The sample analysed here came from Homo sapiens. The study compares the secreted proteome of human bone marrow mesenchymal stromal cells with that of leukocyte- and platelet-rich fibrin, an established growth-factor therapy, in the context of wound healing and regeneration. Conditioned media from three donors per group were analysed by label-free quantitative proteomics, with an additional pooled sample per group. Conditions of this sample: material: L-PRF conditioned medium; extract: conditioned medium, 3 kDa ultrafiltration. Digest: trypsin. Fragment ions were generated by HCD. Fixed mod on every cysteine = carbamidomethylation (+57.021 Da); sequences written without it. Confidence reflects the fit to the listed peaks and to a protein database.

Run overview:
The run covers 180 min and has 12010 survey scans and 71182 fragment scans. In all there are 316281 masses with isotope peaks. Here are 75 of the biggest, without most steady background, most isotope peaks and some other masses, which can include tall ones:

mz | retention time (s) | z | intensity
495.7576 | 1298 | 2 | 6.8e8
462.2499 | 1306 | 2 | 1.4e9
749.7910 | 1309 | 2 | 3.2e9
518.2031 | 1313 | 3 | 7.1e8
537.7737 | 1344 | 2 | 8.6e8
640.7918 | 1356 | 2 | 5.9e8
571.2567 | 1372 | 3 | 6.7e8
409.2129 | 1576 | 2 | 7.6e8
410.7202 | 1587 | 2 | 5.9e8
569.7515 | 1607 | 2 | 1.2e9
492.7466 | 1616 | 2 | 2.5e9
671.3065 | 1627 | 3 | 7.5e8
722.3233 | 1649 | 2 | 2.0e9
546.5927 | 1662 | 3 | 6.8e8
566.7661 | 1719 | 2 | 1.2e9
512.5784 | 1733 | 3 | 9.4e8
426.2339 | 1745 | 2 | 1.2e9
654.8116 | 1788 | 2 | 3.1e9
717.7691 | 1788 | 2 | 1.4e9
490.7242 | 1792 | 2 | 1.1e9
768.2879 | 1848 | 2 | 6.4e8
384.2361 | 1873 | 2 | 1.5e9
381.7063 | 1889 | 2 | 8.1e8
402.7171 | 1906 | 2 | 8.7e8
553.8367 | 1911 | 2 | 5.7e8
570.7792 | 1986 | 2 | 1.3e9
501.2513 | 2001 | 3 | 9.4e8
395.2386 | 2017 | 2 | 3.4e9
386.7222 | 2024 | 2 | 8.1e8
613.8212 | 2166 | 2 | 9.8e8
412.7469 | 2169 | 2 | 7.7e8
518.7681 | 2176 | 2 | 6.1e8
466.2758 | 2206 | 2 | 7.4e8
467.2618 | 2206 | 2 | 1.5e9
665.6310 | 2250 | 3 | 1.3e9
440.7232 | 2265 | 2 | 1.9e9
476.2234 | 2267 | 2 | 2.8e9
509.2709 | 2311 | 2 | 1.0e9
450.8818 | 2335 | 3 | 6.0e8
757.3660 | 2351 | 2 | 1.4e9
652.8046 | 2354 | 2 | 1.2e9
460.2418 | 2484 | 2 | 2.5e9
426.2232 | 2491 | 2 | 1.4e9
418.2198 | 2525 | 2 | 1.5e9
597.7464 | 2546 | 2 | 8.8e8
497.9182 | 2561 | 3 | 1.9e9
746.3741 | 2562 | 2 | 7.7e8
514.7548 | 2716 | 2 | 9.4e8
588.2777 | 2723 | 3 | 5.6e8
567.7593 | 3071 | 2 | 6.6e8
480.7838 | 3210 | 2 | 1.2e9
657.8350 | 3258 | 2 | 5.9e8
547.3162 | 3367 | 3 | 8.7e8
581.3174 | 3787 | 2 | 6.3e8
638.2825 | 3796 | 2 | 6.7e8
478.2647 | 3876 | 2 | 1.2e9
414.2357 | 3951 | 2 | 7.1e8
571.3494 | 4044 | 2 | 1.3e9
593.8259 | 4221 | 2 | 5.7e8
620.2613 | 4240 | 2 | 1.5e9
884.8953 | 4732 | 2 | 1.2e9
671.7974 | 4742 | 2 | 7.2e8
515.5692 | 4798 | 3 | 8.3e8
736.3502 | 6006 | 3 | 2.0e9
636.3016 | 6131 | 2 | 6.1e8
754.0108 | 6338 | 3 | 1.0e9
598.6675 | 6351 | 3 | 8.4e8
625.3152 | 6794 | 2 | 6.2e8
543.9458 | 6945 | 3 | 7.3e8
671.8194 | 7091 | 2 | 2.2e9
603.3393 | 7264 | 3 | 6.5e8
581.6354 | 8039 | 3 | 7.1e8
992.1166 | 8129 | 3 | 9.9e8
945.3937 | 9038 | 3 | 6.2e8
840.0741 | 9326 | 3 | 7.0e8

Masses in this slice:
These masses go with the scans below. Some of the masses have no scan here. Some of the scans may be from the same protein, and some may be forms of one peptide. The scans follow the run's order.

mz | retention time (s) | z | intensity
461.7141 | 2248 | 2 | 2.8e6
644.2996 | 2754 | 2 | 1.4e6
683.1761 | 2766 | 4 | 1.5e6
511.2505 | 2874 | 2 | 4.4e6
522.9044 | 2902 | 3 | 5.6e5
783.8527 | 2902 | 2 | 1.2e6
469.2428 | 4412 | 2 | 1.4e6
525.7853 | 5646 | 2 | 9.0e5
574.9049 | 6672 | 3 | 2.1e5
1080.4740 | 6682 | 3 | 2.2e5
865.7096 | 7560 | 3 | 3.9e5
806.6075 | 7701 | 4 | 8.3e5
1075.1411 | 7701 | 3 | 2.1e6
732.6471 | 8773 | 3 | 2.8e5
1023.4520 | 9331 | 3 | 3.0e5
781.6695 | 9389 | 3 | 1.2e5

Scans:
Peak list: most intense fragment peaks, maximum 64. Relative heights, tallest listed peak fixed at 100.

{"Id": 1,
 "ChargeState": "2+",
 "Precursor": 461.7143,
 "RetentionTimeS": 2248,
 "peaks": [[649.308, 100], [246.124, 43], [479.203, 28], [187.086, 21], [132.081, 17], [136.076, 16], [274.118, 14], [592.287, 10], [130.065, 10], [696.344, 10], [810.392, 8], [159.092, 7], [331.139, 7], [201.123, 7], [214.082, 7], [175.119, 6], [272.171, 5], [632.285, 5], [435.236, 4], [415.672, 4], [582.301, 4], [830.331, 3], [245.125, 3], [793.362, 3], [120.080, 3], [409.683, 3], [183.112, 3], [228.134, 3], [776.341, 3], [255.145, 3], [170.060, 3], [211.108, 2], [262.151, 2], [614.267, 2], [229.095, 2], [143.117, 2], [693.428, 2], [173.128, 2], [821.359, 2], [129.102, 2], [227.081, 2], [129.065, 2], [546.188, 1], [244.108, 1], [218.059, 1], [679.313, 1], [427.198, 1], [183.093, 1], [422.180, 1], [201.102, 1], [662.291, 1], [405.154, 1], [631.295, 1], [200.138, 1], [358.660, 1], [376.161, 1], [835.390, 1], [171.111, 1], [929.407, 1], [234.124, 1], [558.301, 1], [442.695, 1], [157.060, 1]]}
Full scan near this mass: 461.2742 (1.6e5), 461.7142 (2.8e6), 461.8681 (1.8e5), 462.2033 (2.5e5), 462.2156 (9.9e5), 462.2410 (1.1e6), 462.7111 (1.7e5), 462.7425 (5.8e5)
Peak identities:
* 143.117 = int. GI-CO
* 159.092 = Imm-W
* 171.111 = int. GI
* 175.119 = y1
* 218.059 = int. GC
* 228.134 = int. GIG
* 244.108 = int. WG
* 245.125 = y2-NH3
* 246.124 = a2
* 262.151 = y2
* 274.118 = b2
* 331.139 = b3
* 405.154 = y3-NH3
* 409.683 = y7-NH3 2+
* 422.180 = y3
* 479.203 = y4
* 592.287 = y5
* 631.295 = y6-H2O
* 632.285 = y6-NH3
* 649.308 = y6
* 835.390 = y7
Candidate sequences:
* SWGIGCSR, 99%

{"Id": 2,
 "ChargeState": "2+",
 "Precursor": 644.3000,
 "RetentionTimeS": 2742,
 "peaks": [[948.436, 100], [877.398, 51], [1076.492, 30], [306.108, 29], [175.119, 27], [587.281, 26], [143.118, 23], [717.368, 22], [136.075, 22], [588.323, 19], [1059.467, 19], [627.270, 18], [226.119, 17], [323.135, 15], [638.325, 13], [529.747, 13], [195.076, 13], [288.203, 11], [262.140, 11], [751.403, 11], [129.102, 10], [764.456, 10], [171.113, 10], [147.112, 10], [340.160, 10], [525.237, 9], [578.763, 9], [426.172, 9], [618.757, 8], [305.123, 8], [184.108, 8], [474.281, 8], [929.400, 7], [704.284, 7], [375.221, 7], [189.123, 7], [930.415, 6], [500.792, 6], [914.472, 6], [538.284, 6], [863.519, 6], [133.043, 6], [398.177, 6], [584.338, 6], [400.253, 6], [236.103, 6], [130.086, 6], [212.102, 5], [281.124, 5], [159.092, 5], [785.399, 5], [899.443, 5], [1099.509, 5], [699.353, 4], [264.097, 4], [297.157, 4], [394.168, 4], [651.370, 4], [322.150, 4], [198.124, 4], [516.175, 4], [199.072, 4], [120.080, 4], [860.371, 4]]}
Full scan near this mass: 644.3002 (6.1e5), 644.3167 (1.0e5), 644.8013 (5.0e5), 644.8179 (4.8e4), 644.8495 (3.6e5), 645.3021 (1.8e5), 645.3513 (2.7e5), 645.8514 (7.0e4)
Peak identities:
* 133.043 = Imm-C(cam)
* 159.092 = Imm-W
* 175.119 = y1
* 184.108 = a2
* 195.076 = b2-NH3
* 198.124 = int. PQ-CO
* 212.102 = b2
* 226.119 = int. PQ
* 288.203 = y2
* 297.157 = int. PQA
* 322.150 = b3-H2O
* 323.135 = b3-NH3
* 340.160 = b3
* 394.168 = b4-NH3
* 474.281 = y3
* 529.747 = y8-H2O 2+
* 578.763 = y9-NH3 2+
* 587.281 = y9 2+
* 588.323 = y4
* 699.353 = y5-H2O
* 717.368 = y5
* 860.371 = y6-NH3
* 877.398 = y6
* 930.415 = y7-H2O
* 948.436 = y7
* 1059.467 = y8-NH3
* 1076.492 = y8
Candidate sequences:
* NPQACENWLR, 99%

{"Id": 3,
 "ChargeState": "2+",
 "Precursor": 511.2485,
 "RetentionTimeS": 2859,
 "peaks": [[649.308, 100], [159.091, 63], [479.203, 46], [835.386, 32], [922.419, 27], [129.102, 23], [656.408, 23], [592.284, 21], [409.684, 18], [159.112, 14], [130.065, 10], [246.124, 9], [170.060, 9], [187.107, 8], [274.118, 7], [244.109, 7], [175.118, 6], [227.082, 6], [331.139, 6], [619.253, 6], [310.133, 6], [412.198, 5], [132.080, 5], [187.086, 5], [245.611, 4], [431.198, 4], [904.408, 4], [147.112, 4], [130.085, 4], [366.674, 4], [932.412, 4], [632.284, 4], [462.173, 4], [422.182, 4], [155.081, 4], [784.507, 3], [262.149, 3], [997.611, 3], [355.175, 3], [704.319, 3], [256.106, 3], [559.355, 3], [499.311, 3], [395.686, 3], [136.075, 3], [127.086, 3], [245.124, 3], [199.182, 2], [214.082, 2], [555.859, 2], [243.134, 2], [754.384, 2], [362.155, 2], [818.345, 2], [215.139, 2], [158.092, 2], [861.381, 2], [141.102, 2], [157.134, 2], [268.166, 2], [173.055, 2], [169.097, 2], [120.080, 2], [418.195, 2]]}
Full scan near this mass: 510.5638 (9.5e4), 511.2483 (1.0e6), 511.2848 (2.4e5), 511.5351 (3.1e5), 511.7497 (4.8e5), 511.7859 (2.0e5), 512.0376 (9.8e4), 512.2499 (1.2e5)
Against scan 1, the neutral mass is about 99.07 Da heavier. Shared peaks include scan 1's y1, y2, y3, y4, y5, y6 and y7.
Peak identities:
* 158.092 = y1-NH3
* 159.091 = Imm-W
* 159.112 = a2
* 169.097 = b2-H2O
* 175.118 = y1
* 187.107 = b2
* 244.109 = int. WG
* 245.124 = y2-NH3
* 246.124 = int. SW-CO
* 256.106 = int. SW-H2O
* 262.149 = y2
* 274.118 = int. SW
* 331.139 = int. SWG
* 355.175 = b3-H2O
* 409.684 = y7-NH3 2+
* 412.198 = b4-H2O
* 418.195 = y7 2+
* 422.182 = y3
* 462.173 = y4-NH3
* 479.203 = y4
* 592.284 = y5
* 632.284 = y6-NH3
* 649.308 = y6
* 835.386 = y7
* 904.408 = y8-H2O
* 922.419 = y8
Candidate sequences:
* VSWGIGCSR, 99%

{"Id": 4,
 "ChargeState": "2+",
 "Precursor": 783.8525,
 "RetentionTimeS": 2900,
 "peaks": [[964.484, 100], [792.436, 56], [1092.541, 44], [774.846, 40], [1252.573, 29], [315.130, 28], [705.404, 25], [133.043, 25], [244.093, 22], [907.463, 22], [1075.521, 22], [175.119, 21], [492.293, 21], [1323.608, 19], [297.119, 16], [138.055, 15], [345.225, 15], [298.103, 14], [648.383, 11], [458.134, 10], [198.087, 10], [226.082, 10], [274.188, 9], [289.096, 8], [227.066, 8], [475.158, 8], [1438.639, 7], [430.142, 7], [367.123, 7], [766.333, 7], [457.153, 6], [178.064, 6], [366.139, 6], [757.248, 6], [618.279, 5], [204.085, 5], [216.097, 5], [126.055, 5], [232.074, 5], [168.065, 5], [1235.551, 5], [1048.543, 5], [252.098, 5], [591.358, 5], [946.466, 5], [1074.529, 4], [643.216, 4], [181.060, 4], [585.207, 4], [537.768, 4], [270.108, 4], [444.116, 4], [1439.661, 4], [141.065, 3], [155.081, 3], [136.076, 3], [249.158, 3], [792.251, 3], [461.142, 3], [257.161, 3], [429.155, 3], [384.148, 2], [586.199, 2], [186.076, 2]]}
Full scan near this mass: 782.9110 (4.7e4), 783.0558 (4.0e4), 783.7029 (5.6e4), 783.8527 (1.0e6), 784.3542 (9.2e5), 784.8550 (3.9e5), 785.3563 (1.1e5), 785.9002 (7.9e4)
Peak identities:
* 133.043 = Imm-C(cam)
* 175.119 = y1
* 216.097 = a2
* 226.082 = b2-H2O
* 227.066 = b2-NH3
* 232.074 = int. AC
* 244.093 = b2
* 257.161 = y2-NH3
* 274.188 = y2
* 289.096 = int. CQ
* 297.119 = b3-H2O
* 298.103 = b3-NH3
* 315.130 = b3
* 345.225 = y3
* 457.153 = b4-H2O
* 458.134 = b4-NH3
* 461.142 = int. CQGD
* 475.158 = b4
* 492.293 = y4
* 537.768 = y11-H2O 2+
* 585.207 = b5-H2O
* 591.358 = y5
* 618.279 = y12-NH3 2+
* 643.216 = b6-NH3
* 648.383 = y6
* 705.404 = y7
* 774.846 = prec-H2O 2+
* 792.436 = y8
* 907.463 = y9
* 946.466 = y10-H2O
* 964.484 = y10
* 1074.529 = y11-H2O
* 1075.521 = y11-NH3
* 1092.541 = y11
* 1235.551 = y12-NH3
* 1252.573 = y12
* 1323.608 = y13
* 1438.639 = y14
Candidate sequences:
* QDACQGDSGGVFAVR, 99%

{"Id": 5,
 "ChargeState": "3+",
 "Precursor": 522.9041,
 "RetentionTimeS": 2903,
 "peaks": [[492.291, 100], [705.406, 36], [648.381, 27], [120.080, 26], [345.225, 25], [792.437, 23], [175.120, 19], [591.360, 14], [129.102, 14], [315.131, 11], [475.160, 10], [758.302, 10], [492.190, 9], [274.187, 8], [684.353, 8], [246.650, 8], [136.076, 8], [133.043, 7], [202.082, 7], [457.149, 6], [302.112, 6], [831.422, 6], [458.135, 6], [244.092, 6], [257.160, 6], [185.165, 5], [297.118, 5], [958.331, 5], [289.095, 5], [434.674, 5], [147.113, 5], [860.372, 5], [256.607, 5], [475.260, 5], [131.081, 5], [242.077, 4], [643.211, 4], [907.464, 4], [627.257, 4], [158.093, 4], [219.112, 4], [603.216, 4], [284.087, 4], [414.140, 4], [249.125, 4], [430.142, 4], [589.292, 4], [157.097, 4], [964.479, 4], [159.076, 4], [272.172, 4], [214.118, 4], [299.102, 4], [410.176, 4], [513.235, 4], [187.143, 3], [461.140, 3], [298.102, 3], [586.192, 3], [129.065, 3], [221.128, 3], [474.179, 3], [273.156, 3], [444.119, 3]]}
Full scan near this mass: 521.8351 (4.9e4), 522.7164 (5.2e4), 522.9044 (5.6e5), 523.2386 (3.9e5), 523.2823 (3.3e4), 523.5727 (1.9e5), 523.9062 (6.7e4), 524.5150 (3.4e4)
Same neutral mass as scan 4, in a different charge state and at about the same time. The peaks in common include that scan's y3, y4, y5, y6, y7, y8, y9 and y10.
Peak identities:
* 120.080 = Imm-F
* 129.102 = int. GV-CO
* 133.043 = Imm-C(cam)
* 157.097 = int. GV
* 158.093 = y1-NH3
* 175.120 = y1
* 202.082 = int. SGG
* 214.118 = int. GGV
* 219.112 = int. FA
* 244.092 = b2
* 246.650 = y4 2+
* 257.160 = y2-NH3
* 274.187 = y2
* 289.095 = int. CQ
* 297.118 = b3-H2O
* 298.102 = b3-NH3
* 315.131 = b3
* 345.225 = y3
* 457.149 = b4-H2O
* 458.135 = b4-NH3
* 475.160 = b4
* 475.260 = y4-NH3
* 492.291 = y4
* 586.192 = b5-NH3
* 591.360 = y5
* 603.216 = b5
* 643.211 = b6-NH3
* 648.381 = y6
* 705.406 = y7
* 792.437 = y8
* 907.464 = y9
* 958.331 = b10-H2O
* 964.479 = y10
Candidate sequences:
* QDACQGDSGGVFAVR, 99%

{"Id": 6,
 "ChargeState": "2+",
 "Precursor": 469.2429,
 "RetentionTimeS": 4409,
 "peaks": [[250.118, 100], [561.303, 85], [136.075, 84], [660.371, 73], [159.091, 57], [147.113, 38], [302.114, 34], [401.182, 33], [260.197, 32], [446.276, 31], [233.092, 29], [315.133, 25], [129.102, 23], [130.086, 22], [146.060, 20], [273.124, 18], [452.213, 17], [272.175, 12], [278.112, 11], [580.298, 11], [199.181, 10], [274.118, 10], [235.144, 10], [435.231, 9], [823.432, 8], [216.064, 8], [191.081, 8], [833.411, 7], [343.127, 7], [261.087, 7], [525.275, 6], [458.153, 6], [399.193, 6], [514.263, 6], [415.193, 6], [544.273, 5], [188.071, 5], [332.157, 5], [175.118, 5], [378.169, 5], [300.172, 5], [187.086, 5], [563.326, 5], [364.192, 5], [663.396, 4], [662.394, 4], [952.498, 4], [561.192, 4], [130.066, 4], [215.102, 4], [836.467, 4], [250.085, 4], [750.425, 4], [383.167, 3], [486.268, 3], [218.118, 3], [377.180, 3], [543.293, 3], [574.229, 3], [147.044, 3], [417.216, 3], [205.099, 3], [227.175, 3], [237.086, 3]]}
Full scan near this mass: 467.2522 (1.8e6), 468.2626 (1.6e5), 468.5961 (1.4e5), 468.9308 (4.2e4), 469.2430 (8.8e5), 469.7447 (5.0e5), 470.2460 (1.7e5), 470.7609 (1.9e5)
Peak identities:
* 129.102 = y1-H2O
* 130.086 = y1-NH3
* 136.075 = Imm-Y
* 147.113 = y1
* 159.091 = Imm-W
* 215.102 = int. VD
* 250.118 = a2
* 260.197 = y2
* 261.087 = b2-NH3
* 272.175 = int. WI-CO
* 274.118 = int. DW-CO
* 278.112 = b2
* 300.172 = int. WI
* 302.114 = int. DW
* 377.180 = b3
* 378.169 = int. YVD
* 401.182 = int. VDW
* 446.276 = y3
* 514.263 = int. VDWI
* 543.293 = y4-H2O
* 544.273 = y4-NH3
* 561.303 = y4
* 660.371 = y5
* 823.432 = y6
Candidate sequences:
* NYVDWIK, 99%

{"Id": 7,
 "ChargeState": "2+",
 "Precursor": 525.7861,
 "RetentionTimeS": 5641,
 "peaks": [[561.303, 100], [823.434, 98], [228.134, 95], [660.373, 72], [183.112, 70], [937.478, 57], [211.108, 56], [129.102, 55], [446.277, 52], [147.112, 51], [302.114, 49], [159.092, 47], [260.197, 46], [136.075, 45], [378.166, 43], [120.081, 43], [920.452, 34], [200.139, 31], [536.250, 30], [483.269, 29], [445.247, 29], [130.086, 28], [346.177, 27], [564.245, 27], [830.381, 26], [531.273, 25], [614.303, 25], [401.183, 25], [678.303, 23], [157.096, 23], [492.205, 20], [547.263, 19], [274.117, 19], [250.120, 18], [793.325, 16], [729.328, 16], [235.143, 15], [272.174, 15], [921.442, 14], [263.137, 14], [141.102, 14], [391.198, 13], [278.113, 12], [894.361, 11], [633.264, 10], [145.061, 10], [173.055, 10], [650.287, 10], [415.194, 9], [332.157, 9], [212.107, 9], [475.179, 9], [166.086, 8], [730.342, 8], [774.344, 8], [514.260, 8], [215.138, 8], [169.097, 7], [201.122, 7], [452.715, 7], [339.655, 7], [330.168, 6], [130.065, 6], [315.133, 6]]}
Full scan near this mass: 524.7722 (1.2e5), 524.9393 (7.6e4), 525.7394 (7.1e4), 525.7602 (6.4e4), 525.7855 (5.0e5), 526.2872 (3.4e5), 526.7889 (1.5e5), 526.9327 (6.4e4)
Relative to scan 6, this peptide measures about 113.09 Da heavier. Recurring here: scan 6's y1, y2, y3, y4, y5 and y6. Moved by the same mass: scan 6's b2 to 391.198 (b3 here).
Peak identities:
* 129.102 = y1-H2O
* 130.086 = y1-NH3
* 136.075 = Imm-Y
* 147.112 = y1
* 159.092 = Imm-W
* 200.139 = a2
* 211.108 = b2-NH3
* 228.134 = b2
* 235.143 = int. YV-CO
* 250.120 = int. NY-CO
* 260.197 = y2
* 263.137 = int. YV
* 274.117 = int. DW-CO
* 278.113 = int. NY
* 302.114 = int. DW
* 378.166 = int. YVD
* 391.198 = b3
* 401.183 = int. VDW
* 446.277 = y3
* 492.205 = int. NYVD
* 561.303 = y4
* 564.245 = int. YVDW
* 660.373 = y5
* 774.344 = b6-NH3
* 823.434 = y6
* 920.452 = y7-NH3
* 937.478 = y7
Candidate sequences:
* LNYVDWIK, 99%

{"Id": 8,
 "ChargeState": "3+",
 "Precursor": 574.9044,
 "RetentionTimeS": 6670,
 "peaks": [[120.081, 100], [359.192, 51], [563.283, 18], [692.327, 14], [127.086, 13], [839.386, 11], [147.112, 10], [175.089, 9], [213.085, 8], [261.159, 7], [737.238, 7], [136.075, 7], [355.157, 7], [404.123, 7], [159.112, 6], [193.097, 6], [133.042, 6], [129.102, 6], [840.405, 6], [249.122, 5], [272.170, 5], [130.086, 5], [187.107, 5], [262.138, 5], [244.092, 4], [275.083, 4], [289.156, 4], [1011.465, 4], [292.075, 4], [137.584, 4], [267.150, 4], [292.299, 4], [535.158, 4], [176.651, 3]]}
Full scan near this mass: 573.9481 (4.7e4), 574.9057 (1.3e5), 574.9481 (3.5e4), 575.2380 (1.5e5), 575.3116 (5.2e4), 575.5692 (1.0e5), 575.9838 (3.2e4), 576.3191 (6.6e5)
Peak identities:
* 120.081 = Imm-F
* 129.102 = y1-H2O
* 130.086 = y1-NH3
* 133.042 = Imm-C(cam)
* 147.112 = y1
* 175.089 = a2
* 213.085 = int. PD
* 244.092 = int. NE
* 262.138 = y2
* 275.083 = int. CN
* 292.075 = int. MC
* 359.192 = y3
* 404.123 = int. CNE
* 563.283 = y5
* 692.327 = y6
* 737.238 = b6
* 839.386 = y7
Candidate sequences:
* AMMCNEFFEGFPDK, 99%

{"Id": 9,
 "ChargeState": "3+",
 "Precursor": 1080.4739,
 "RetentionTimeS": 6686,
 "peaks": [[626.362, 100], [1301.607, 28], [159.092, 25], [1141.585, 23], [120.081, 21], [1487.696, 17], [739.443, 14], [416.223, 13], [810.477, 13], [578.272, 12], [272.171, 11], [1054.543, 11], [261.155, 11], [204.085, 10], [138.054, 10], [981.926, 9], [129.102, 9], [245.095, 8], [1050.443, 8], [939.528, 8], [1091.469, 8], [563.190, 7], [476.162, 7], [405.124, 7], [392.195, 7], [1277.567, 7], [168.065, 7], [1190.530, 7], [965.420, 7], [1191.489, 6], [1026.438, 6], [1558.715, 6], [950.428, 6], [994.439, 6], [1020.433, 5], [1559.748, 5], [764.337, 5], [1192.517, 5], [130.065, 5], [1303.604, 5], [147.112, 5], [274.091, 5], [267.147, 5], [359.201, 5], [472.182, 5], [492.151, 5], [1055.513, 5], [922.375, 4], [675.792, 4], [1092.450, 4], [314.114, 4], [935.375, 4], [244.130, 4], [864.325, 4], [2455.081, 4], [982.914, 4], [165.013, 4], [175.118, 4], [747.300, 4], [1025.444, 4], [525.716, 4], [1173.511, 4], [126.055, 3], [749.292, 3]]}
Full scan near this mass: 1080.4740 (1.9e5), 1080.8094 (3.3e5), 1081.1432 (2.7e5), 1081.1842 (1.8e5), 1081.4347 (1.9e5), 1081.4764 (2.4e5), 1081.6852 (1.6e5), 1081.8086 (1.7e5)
Peak identities:
* 129.102 = a2
* 159.092 = Imm-W
* 175.118 = y1
* 244.130 = b3
* 245.095 = int. PM(+15.99)
* 272.171 = y2
* 359.201 = y3
* 405.124 = int. PM(+15.99)C
* 416.223 = y4
* 476.162 = int. PM(+15.99)CA
* 626.362 = y6
* 739.443 = y7
* 747.300 = b7
* 810.477 = y8
* 939.528 = y9
* 981.926 = y17 2+
* 1020.433 = b9
* 1025.444 = y18 2+
* 1054.543 = y10
* 1091.469 = b10
* 1141.585 = y11
* 1173.511 = b11-NH3
* 1190.530 = b11
* 1277.567 = b12
* 1301.607 = y12
* 1487.696 = y13
* 1558.715 = y14
Candidate sequences:
* GVSSCQQCLAVSPM(+15.99)CAWCSDEALPLGSPR, 99%

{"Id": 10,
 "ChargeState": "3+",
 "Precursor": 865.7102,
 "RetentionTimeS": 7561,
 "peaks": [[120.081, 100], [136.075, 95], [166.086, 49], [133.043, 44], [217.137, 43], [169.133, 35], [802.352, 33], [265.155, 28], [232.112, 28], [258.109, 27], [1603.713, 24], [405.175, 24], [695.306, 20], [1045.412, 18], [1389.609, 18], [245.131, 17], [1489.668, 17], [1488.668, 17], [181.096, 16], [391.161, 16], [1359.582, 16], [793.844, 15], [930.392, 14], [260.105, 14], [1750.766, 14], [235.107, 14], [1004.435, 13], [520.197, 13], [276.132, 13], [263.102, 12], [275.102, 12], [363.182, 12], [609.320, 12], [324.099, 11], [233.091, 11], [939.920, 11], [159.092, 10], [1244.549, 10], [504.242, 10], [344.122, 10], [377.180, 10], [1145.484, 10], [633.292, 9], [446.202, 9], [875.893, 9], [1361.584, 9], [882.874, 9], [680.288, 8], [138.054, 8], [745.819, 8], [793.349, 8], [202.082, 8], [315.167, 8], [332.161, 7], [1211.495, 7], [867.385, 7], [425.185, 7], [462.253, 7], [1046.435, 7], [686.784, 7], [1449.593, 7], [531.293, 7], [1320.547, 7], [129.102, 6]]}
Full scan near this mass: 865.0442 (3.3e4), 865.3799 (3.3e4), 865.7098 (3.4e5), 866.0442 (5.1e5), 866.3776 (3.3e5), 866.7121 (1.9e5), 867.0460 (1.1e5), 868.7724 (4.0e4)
Peak identities:
* 120.081 = Imm-F
* 133.043 = Imm-C(cam)
* 136.075 = Imm-Y
* 166.086 = y1
* 202.082 = int. SN
* 217.137 = a2
* 232.112 = int. CV-CO
* 235.107 = int. DF-CO
* 245.131 = b2
* 258.109 = int. QE
* 260.105 = int. CV
* 263.102 = int. DF
* 265.155 = y2
* 276.132 = int. FQ
* 315.167 = int. SNL
* 324.099 = int. YC
* 332.161 = b3
* 391.161 = int. DFQ
* 405.175 = int. FQE
* 425.185 = y3
* 446.202 = b4
* 686.784 = b12-NH3 2+
* 695.306 = b12 2+
* 793.349 = b14-H2O 2+
* 793.844 = b14-NH3 2+
* 802.352 = b14 2+
* 867.385 = b15-NH3 2+
* 875.893 = b15 2+
* 939.920 = b16 2+
* 1004.435 = b17 2+
* 1389.609 = b12
* 1449.593 = y11
* 1488.668 = b13
* 1489.668 = b13 M+1
* 1603.713 = b14
* 1750.766 = b15
Candidate sequences:
* LMSNLDSNRDNEVDFQEYCVF, 99%

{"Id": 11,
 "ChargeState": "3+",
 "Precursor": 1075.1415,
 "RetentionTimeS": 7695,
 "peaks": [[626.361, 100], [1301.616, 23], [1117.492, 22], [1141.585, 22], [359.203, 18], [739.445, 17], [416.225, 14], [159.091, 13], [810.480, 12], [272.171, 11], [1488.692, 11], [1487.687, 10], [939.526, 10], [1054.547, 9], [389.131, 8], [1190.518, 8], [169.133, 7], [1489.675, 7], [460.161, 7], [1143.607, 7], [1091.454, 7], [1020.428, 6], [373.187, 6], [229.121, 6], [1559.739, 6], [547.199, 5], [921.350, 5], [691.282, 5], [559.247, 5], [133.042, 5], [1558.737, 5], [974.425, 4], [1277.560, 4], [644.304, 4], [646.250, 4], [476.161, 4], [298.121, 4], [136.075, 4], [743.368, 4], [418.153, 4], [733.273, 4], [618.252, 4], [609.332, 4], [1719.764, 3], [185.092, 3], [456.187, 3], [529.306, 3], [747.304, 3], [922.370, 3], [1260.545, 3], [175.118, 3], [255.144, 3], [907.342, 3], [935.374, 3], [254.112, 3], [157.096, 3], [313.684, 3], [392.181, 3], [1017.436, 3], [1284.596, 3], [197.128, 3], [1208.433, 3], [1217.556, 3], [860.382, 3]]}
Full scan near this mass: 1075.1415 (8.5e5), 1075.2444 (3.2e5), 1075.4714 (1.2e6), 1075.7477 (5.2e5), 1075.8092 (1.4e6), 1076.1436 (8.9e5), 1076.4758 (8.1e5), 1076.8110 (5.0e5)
Relative to scan 9, the neutral mass is about 16.00 Da lighter. The peaks in common include scan 9's y7, y8, y9, y10, y11, y12, y13 and y14. Shifted by that mass, divided by the ion's charge: that scan's y18 2+ to 1017.436.
Peak identities:
* 133.042 = Imm-C(cam)
* 157.096 = b2
* 159.091 = Imm-W
* 175.118 = y1
* 185.092 = int. SP
* 255.144 = y2-NH3
* 272.171 = y2
* 313.684 = y6 2+
* 359.203 = y3
* 389.131 = int. PMC
* 416.225 = y4
* 418.153 = int. CAW
* 476.161 = int. SPMC
* 529.306 = y5
* 609.332 = y6-NH3
* 626.361 = y6
* 646.250 = int. PMCAW
* 739.445 = y7
* 747.304 = b7
* 810.480 = y8
* 907.342 = b8
* 939.526 = y9
* 1017.436 = y18 2+
* 1020.428 = b9
* 1054.547 = y10
* 1091.454 = b10
* 1141.585 = y11
* 1190.518 = b11
* 1260.545 = b12-NH3
* 1277.560 = b12
* 1284.596 = y12-NH3
* 1301.616 = y12
* 1487.687 = y13
* 1488.692 = y13 M+1
* 1558.737 = y14
* 1559.739 = y14 M+1
Candidate sequences:
* GVSSCQQCLAVSPMCAWCSDEALPLGSPR, 99%

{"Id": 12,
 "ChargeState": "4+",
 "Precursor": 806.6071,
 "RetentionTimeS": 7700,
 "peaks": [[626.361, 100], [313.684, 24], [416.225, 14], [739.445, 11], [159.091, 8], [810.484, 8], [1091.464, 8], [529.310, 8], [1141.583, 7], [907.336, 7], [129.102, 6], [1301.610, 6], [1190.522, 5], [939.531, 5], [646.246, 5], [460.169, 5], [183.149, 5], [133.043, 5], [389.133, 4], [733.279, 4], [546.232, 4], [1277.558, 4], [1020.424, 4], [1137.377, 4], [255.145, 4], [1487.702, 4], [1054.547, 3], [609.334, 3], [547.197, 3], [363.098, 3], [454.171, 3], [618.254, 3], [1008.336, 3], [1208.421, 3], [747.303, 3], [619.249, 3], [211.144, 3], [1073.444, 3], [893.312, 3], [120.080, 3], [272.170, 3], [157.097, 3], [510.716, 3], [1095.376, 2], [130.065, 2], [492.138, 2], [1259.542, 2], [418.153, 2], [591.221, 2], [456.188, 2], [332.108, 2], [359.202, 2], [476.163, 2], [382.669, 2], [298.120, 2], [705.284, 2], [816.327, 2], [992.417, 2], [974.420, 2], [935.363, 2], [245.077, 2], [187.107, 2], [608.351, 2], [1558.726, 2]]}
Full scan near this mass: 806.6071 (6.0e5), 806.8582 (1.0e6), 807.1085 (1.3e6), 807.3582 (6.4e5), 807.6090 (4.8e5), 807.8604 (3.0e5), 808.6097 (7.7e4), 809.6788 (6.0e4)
Same neutral mass as scan 11, in a different charge state and at about the same time. Shared peaks include scan 11's y7, y8, y9, y10, y11, y12, y13 and y14.
Peak identities:
* 129.102 = a2
* 133.043 = Imm-C(cam)
* 157.097 = b2
* 159.091 = Imm-W
* 183.149 = int. LP-CO
* 187.107 = int. VS
* 211.144 = int. LP
* 245.077 = int. DE
* 255.145 = y2-NH3
* 272.170 = y2
* 313.684 = y6 2+
* 332.108 = int. SDE
* 359.202 = y3
* 363.098 = int. CSD
* 389.133 = int. PMC
* 416.225 = y4
* 418.153 = int. CAW
* 460.169 = int. PMCA
* 476.163 = int. SPMC
* 492.138 = int. CSDE
* 529.310 = y5
* 608.351 = y6-H2O
* 609.334 = y6-NH3
* 619.249 = b6
* 626.361 = y6
* 646.246 = int. PMCAW
* 739.445 = y7
* 747.303 = b7
* 810.484 = y8
* 907.336 = b8
* 939.531 = y9
* 1020.424 = b9
* 1054.547 = y10
* 1073.444 = b10-H2O
* 1091.464 = b10
* 1141.583 = y11
* 1190.522 = b11
* 1259.542 = b12-H2O
* 1277.558 = b12
* 1301.610 = y12
* 1487.702 = y13
* 1558.726 = y14
Candidate sequences:
* GVSSCQQCLAVSPMCAWCSDEALPLGSPR, 99%

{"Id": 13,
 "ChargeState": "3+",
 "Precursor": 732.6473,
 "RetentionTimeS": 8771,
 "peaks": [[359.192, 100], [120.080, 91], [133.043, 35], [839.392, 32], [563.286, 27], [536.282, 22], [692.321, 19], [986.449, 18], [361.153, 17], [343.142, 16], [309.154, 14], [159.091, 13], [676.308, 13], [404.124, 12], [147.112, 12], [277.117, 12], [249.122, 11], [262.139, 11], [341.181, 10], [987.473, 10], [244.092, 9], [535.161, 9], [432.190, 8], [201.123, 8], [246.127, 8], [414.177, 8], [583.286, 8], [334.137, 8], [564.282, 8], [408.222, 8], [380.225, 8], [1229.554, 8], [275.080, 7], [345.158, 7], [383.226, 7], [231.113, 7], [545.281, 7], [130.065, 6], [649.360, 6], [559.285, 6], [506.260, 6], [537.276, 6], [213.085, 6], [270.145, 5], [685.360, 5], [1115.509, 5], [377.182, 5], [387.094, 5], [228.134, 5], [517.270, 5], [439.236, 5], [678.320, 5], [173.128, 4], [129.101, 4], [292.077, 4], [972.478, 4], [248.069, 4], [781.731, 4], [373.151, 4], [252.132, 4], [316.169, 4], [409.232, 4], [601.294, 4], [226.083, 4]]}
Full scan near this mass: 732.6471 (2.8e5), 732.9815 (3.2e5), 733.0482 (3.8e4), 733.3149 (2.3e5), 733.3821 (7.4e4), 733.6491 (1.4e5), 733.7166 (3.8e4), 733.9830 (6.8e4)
Against scan 8, this peptide measures about 473.23 Da heavier. Shared peaks include scan 8's y1, y2, y3, y5, y6 and y7.
Peak identities:
* 120.080 = Imm-F
* 129.101 = y1-H2O
* 133.043 = Imm-C(cam)
* 147.112 = y1
* 173.128 = a2
* 201.123 = b2
* 213.085 = int. PD
* 226.083 = int. NE-H2O
* 244.092 = int. NE
* 248.069 = int. SC
* 249.122 = int. EF-CO
* 262.139 = y2
* 275.080 = int. CN
* 277.117 = int. EF
* 292.077 = int. MC
* 316.169 = int. IAM
* 334.137 = int. FEG
* 341.181 = y3-H2O
* 343.142 = b3-H2O
* 345.158 = int. CIA
* 359.192 = y3
* 361.153 = b3
* 404.124 = int. CNE
* 432.190 = int. SCIA
* 506.260 = y4
* 535.161 = int. MCNE
* 545.281 = b5
* 563.286 = y5
* 676.308 = b6
* 692.321 = y6
* 839.392 = y7
* 986.449 = y8
* 1115.509 = y9
* 1229.554 = y10
Candidate sequences:
* LSCIAMMCNEFFEGFPDK, 99%

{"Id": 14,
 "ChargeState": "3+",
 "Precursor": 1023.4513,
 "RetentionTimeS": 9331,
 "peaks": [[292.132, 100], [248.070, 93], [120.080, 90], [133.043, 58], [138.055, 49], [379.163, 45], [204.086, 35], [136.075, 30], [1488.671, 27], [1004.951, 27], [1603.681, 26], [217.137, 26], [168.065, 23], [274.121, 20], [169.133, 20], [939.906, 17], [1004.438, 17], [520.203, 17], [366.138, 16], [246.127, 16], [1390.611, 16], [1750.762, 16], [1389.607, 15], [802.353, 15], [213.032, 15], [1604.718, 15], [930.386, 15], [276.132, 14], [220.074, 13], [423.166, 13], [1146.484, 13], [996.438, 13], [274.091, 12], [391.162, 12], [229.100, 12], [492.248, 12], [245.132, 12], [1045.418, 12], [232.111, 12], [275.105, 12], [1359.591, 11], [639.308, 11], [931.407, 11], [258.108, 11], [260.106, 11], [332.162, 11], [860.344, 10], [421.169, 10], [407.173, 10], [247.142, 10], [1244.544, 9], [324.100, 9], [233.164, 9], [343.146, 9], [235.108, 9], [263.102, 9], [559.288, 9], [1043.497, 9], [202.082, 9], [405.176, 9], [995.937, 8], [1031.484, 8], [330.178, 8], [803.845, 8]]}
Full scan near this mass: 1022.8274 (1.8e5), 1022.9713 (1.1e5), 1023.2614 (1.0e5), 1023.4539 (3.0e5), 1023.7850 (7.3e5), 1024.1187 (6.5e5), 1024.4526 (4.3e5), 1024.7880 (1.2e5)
Against scan 10, the neutral mass is about 473.22 Da heavier. Shared peaks include scan 10's b3, b12, b13, b14, b14 2+, b15, b16 2+ and b17 2+. Moved by the same mass: that scan's y1 to 639.308 (y5 here).
Peak identities:
* 120.080 = Imm-F
* 133.043 = Imm-C(cam)
* 136.075 = Imm-Y
* 202.082 = int. SN
* 217.137 = a2
* 220.074 = int. SC-CO
* 232.111 = int. CV-CO
* 235.108 = int. DF-CO
* 245.132 = b2
* 247.142 = int. VF
* 248.070 = int. SC
* 258.108 = int. QE
* 260.106 = int. CV
* 263.102 = int. DF
* 274.121 = y2-H2O
* 276.132 = int. FQ
* 292.132 = y2
* 324.100 = int. YC
* 332.162 = b3
* 379.163 = y3
* 391.162 = int. DFQ
* 405.176 = int. FQE
* 407.173 = int. CVF
* 421.169 = int. QEY
* 423.166 = int. YCV
* 492.248 = y4
* 520.203 = int. DFQE
* 559.288 = b5
* 639.308 = y5
* 802.353 = b14 2+
* 931.407 = b16-NH3 2+
* 939.906 = b16 2+
* 995.937 = b17-NH3 2+
* 996.438 = b17-NH3 2+ M+1
* 1004.438 = b17 2+
* 1031.484 = b9
* 1389.607 = b12
* 1390.611 = b12 M+1
* 1488.671 = b13
* 1603.681 = b14
* 1750.762 = b15
Candidate sequences:
* LMSNLDSNRDNEVDFQEYCVFLSCI, 99%

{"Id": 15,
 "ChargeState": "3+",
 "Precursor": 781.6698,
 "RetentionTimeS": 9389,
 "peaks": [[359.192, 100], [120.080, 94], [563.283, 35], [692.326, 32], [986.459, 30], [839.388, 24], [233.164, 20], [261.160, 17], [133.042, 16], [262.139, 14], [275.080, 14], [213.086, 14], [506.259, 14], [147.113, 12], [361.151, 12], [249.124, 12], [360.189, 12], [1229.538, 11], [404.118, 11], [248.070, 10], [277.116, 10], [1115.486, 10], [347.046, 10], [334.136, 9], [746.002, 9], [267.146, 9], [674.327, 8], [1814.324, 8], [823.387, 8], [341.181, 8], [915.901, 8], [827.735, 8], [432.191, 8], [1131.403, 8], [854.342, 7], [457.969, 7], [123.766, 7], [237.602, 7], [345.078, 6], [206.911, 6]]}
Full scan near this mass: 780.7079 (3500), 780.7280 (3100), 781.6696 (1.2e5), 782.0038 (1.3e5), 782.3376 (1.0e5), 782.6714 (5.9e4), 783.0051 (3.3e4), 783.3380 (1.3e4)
Relative to scan 13, this peptide measures about 147.07 Da heavier. Recurring here: scan 13's y3, y4, y5, y6, y7, y8, y9 and y10. Shifted by that mass: that scan's b6 to 823.387 (b7 here).
Peak identities:
* 120.080 = Imm-F
* 133.042 = Imm-C(cam)
* 147.113 = y1
* 213.086 = int. PD
* 233.164 = a2
* 248.070 = int. SC
* 249.124 = int. EF-CO
* 261.160 = b2
* 262.139 = y2
* 275.080 = int. CN
* 277.116 = int. EF
* 341.181 = y3-H2O
* 359.192 = y3
* 361.151 = int. LSC
* 432.191 = int. SCIA
* 506.259 = y4
* 563.283 = y5
* 674.327 = b6-H2O
* 692.326 = y6
* 823.387 = b7
* 839.388 = y7
* 986.459 = y8
* 1115.486 = y9
* 1229.538 = y10
Candidate sequences:
* FLSCIAMMCNEFFEGFPDK, 99%

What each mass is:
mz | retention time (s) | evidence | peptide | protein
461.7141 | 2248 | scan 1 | SWGIGCSR | C1R
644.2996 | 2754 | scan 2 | NPQACENWLR | C1R
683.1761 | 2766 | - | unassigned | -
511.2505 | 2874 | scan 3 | VSWGIGCSR | C1R
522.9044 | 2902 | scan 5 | QDACQGDSGGVFAVR | C1R
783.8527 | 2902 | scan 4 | QDACQGDSGGVFAVR | C1R
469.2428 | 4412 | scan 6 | NYVDWIK | C1R (or a close relative)
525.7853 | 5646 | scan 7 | LNYVDWIK | C1R
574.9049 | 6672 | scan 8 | AMMCNEFFEGFPDK | S100A4
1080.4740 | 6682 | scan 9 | GVSSCQQCLAVSPM(+15.99)CAWCSDEALPLGSPR | ITGB3
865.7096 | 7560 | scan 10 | LMSNLDSNRDNEVDFQEYCVF | S100A4
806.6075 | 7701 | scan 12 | GVSSCQQCLAVSPMCAWCSDEALPLGSPR | ITGB3
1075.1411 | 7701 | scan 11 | GVSSCQQCLAVSPMCAWCSDEALPLGSPR | ITGB3
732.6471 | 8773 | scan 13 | LSCIAMMCNEFFEGFPDK | S100A4
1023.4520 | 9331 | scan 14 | LMSNLDSNRDNEVDFQEYCVFLSCI | S100A4
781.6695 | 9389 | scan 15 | FLSCIAMMCNEFFEGFPDK | S100A4

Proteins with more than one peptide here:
- Scans 1, 2, 3, 4, 5, 6 and 7: 6 peptides of Complement C1r subcomponent (C1R, P00736). These scans cover residues 616-625, 647-661, 674-682 and 691-698 of its 705 residues. 1 of the peptides could also come from a close relative.
- Scans 8, 10, 13, 14 and 15: 5 peptides of Protein S100-A4 (S100A4, P26447). These scans cover residues 58-96 of its 101 residues.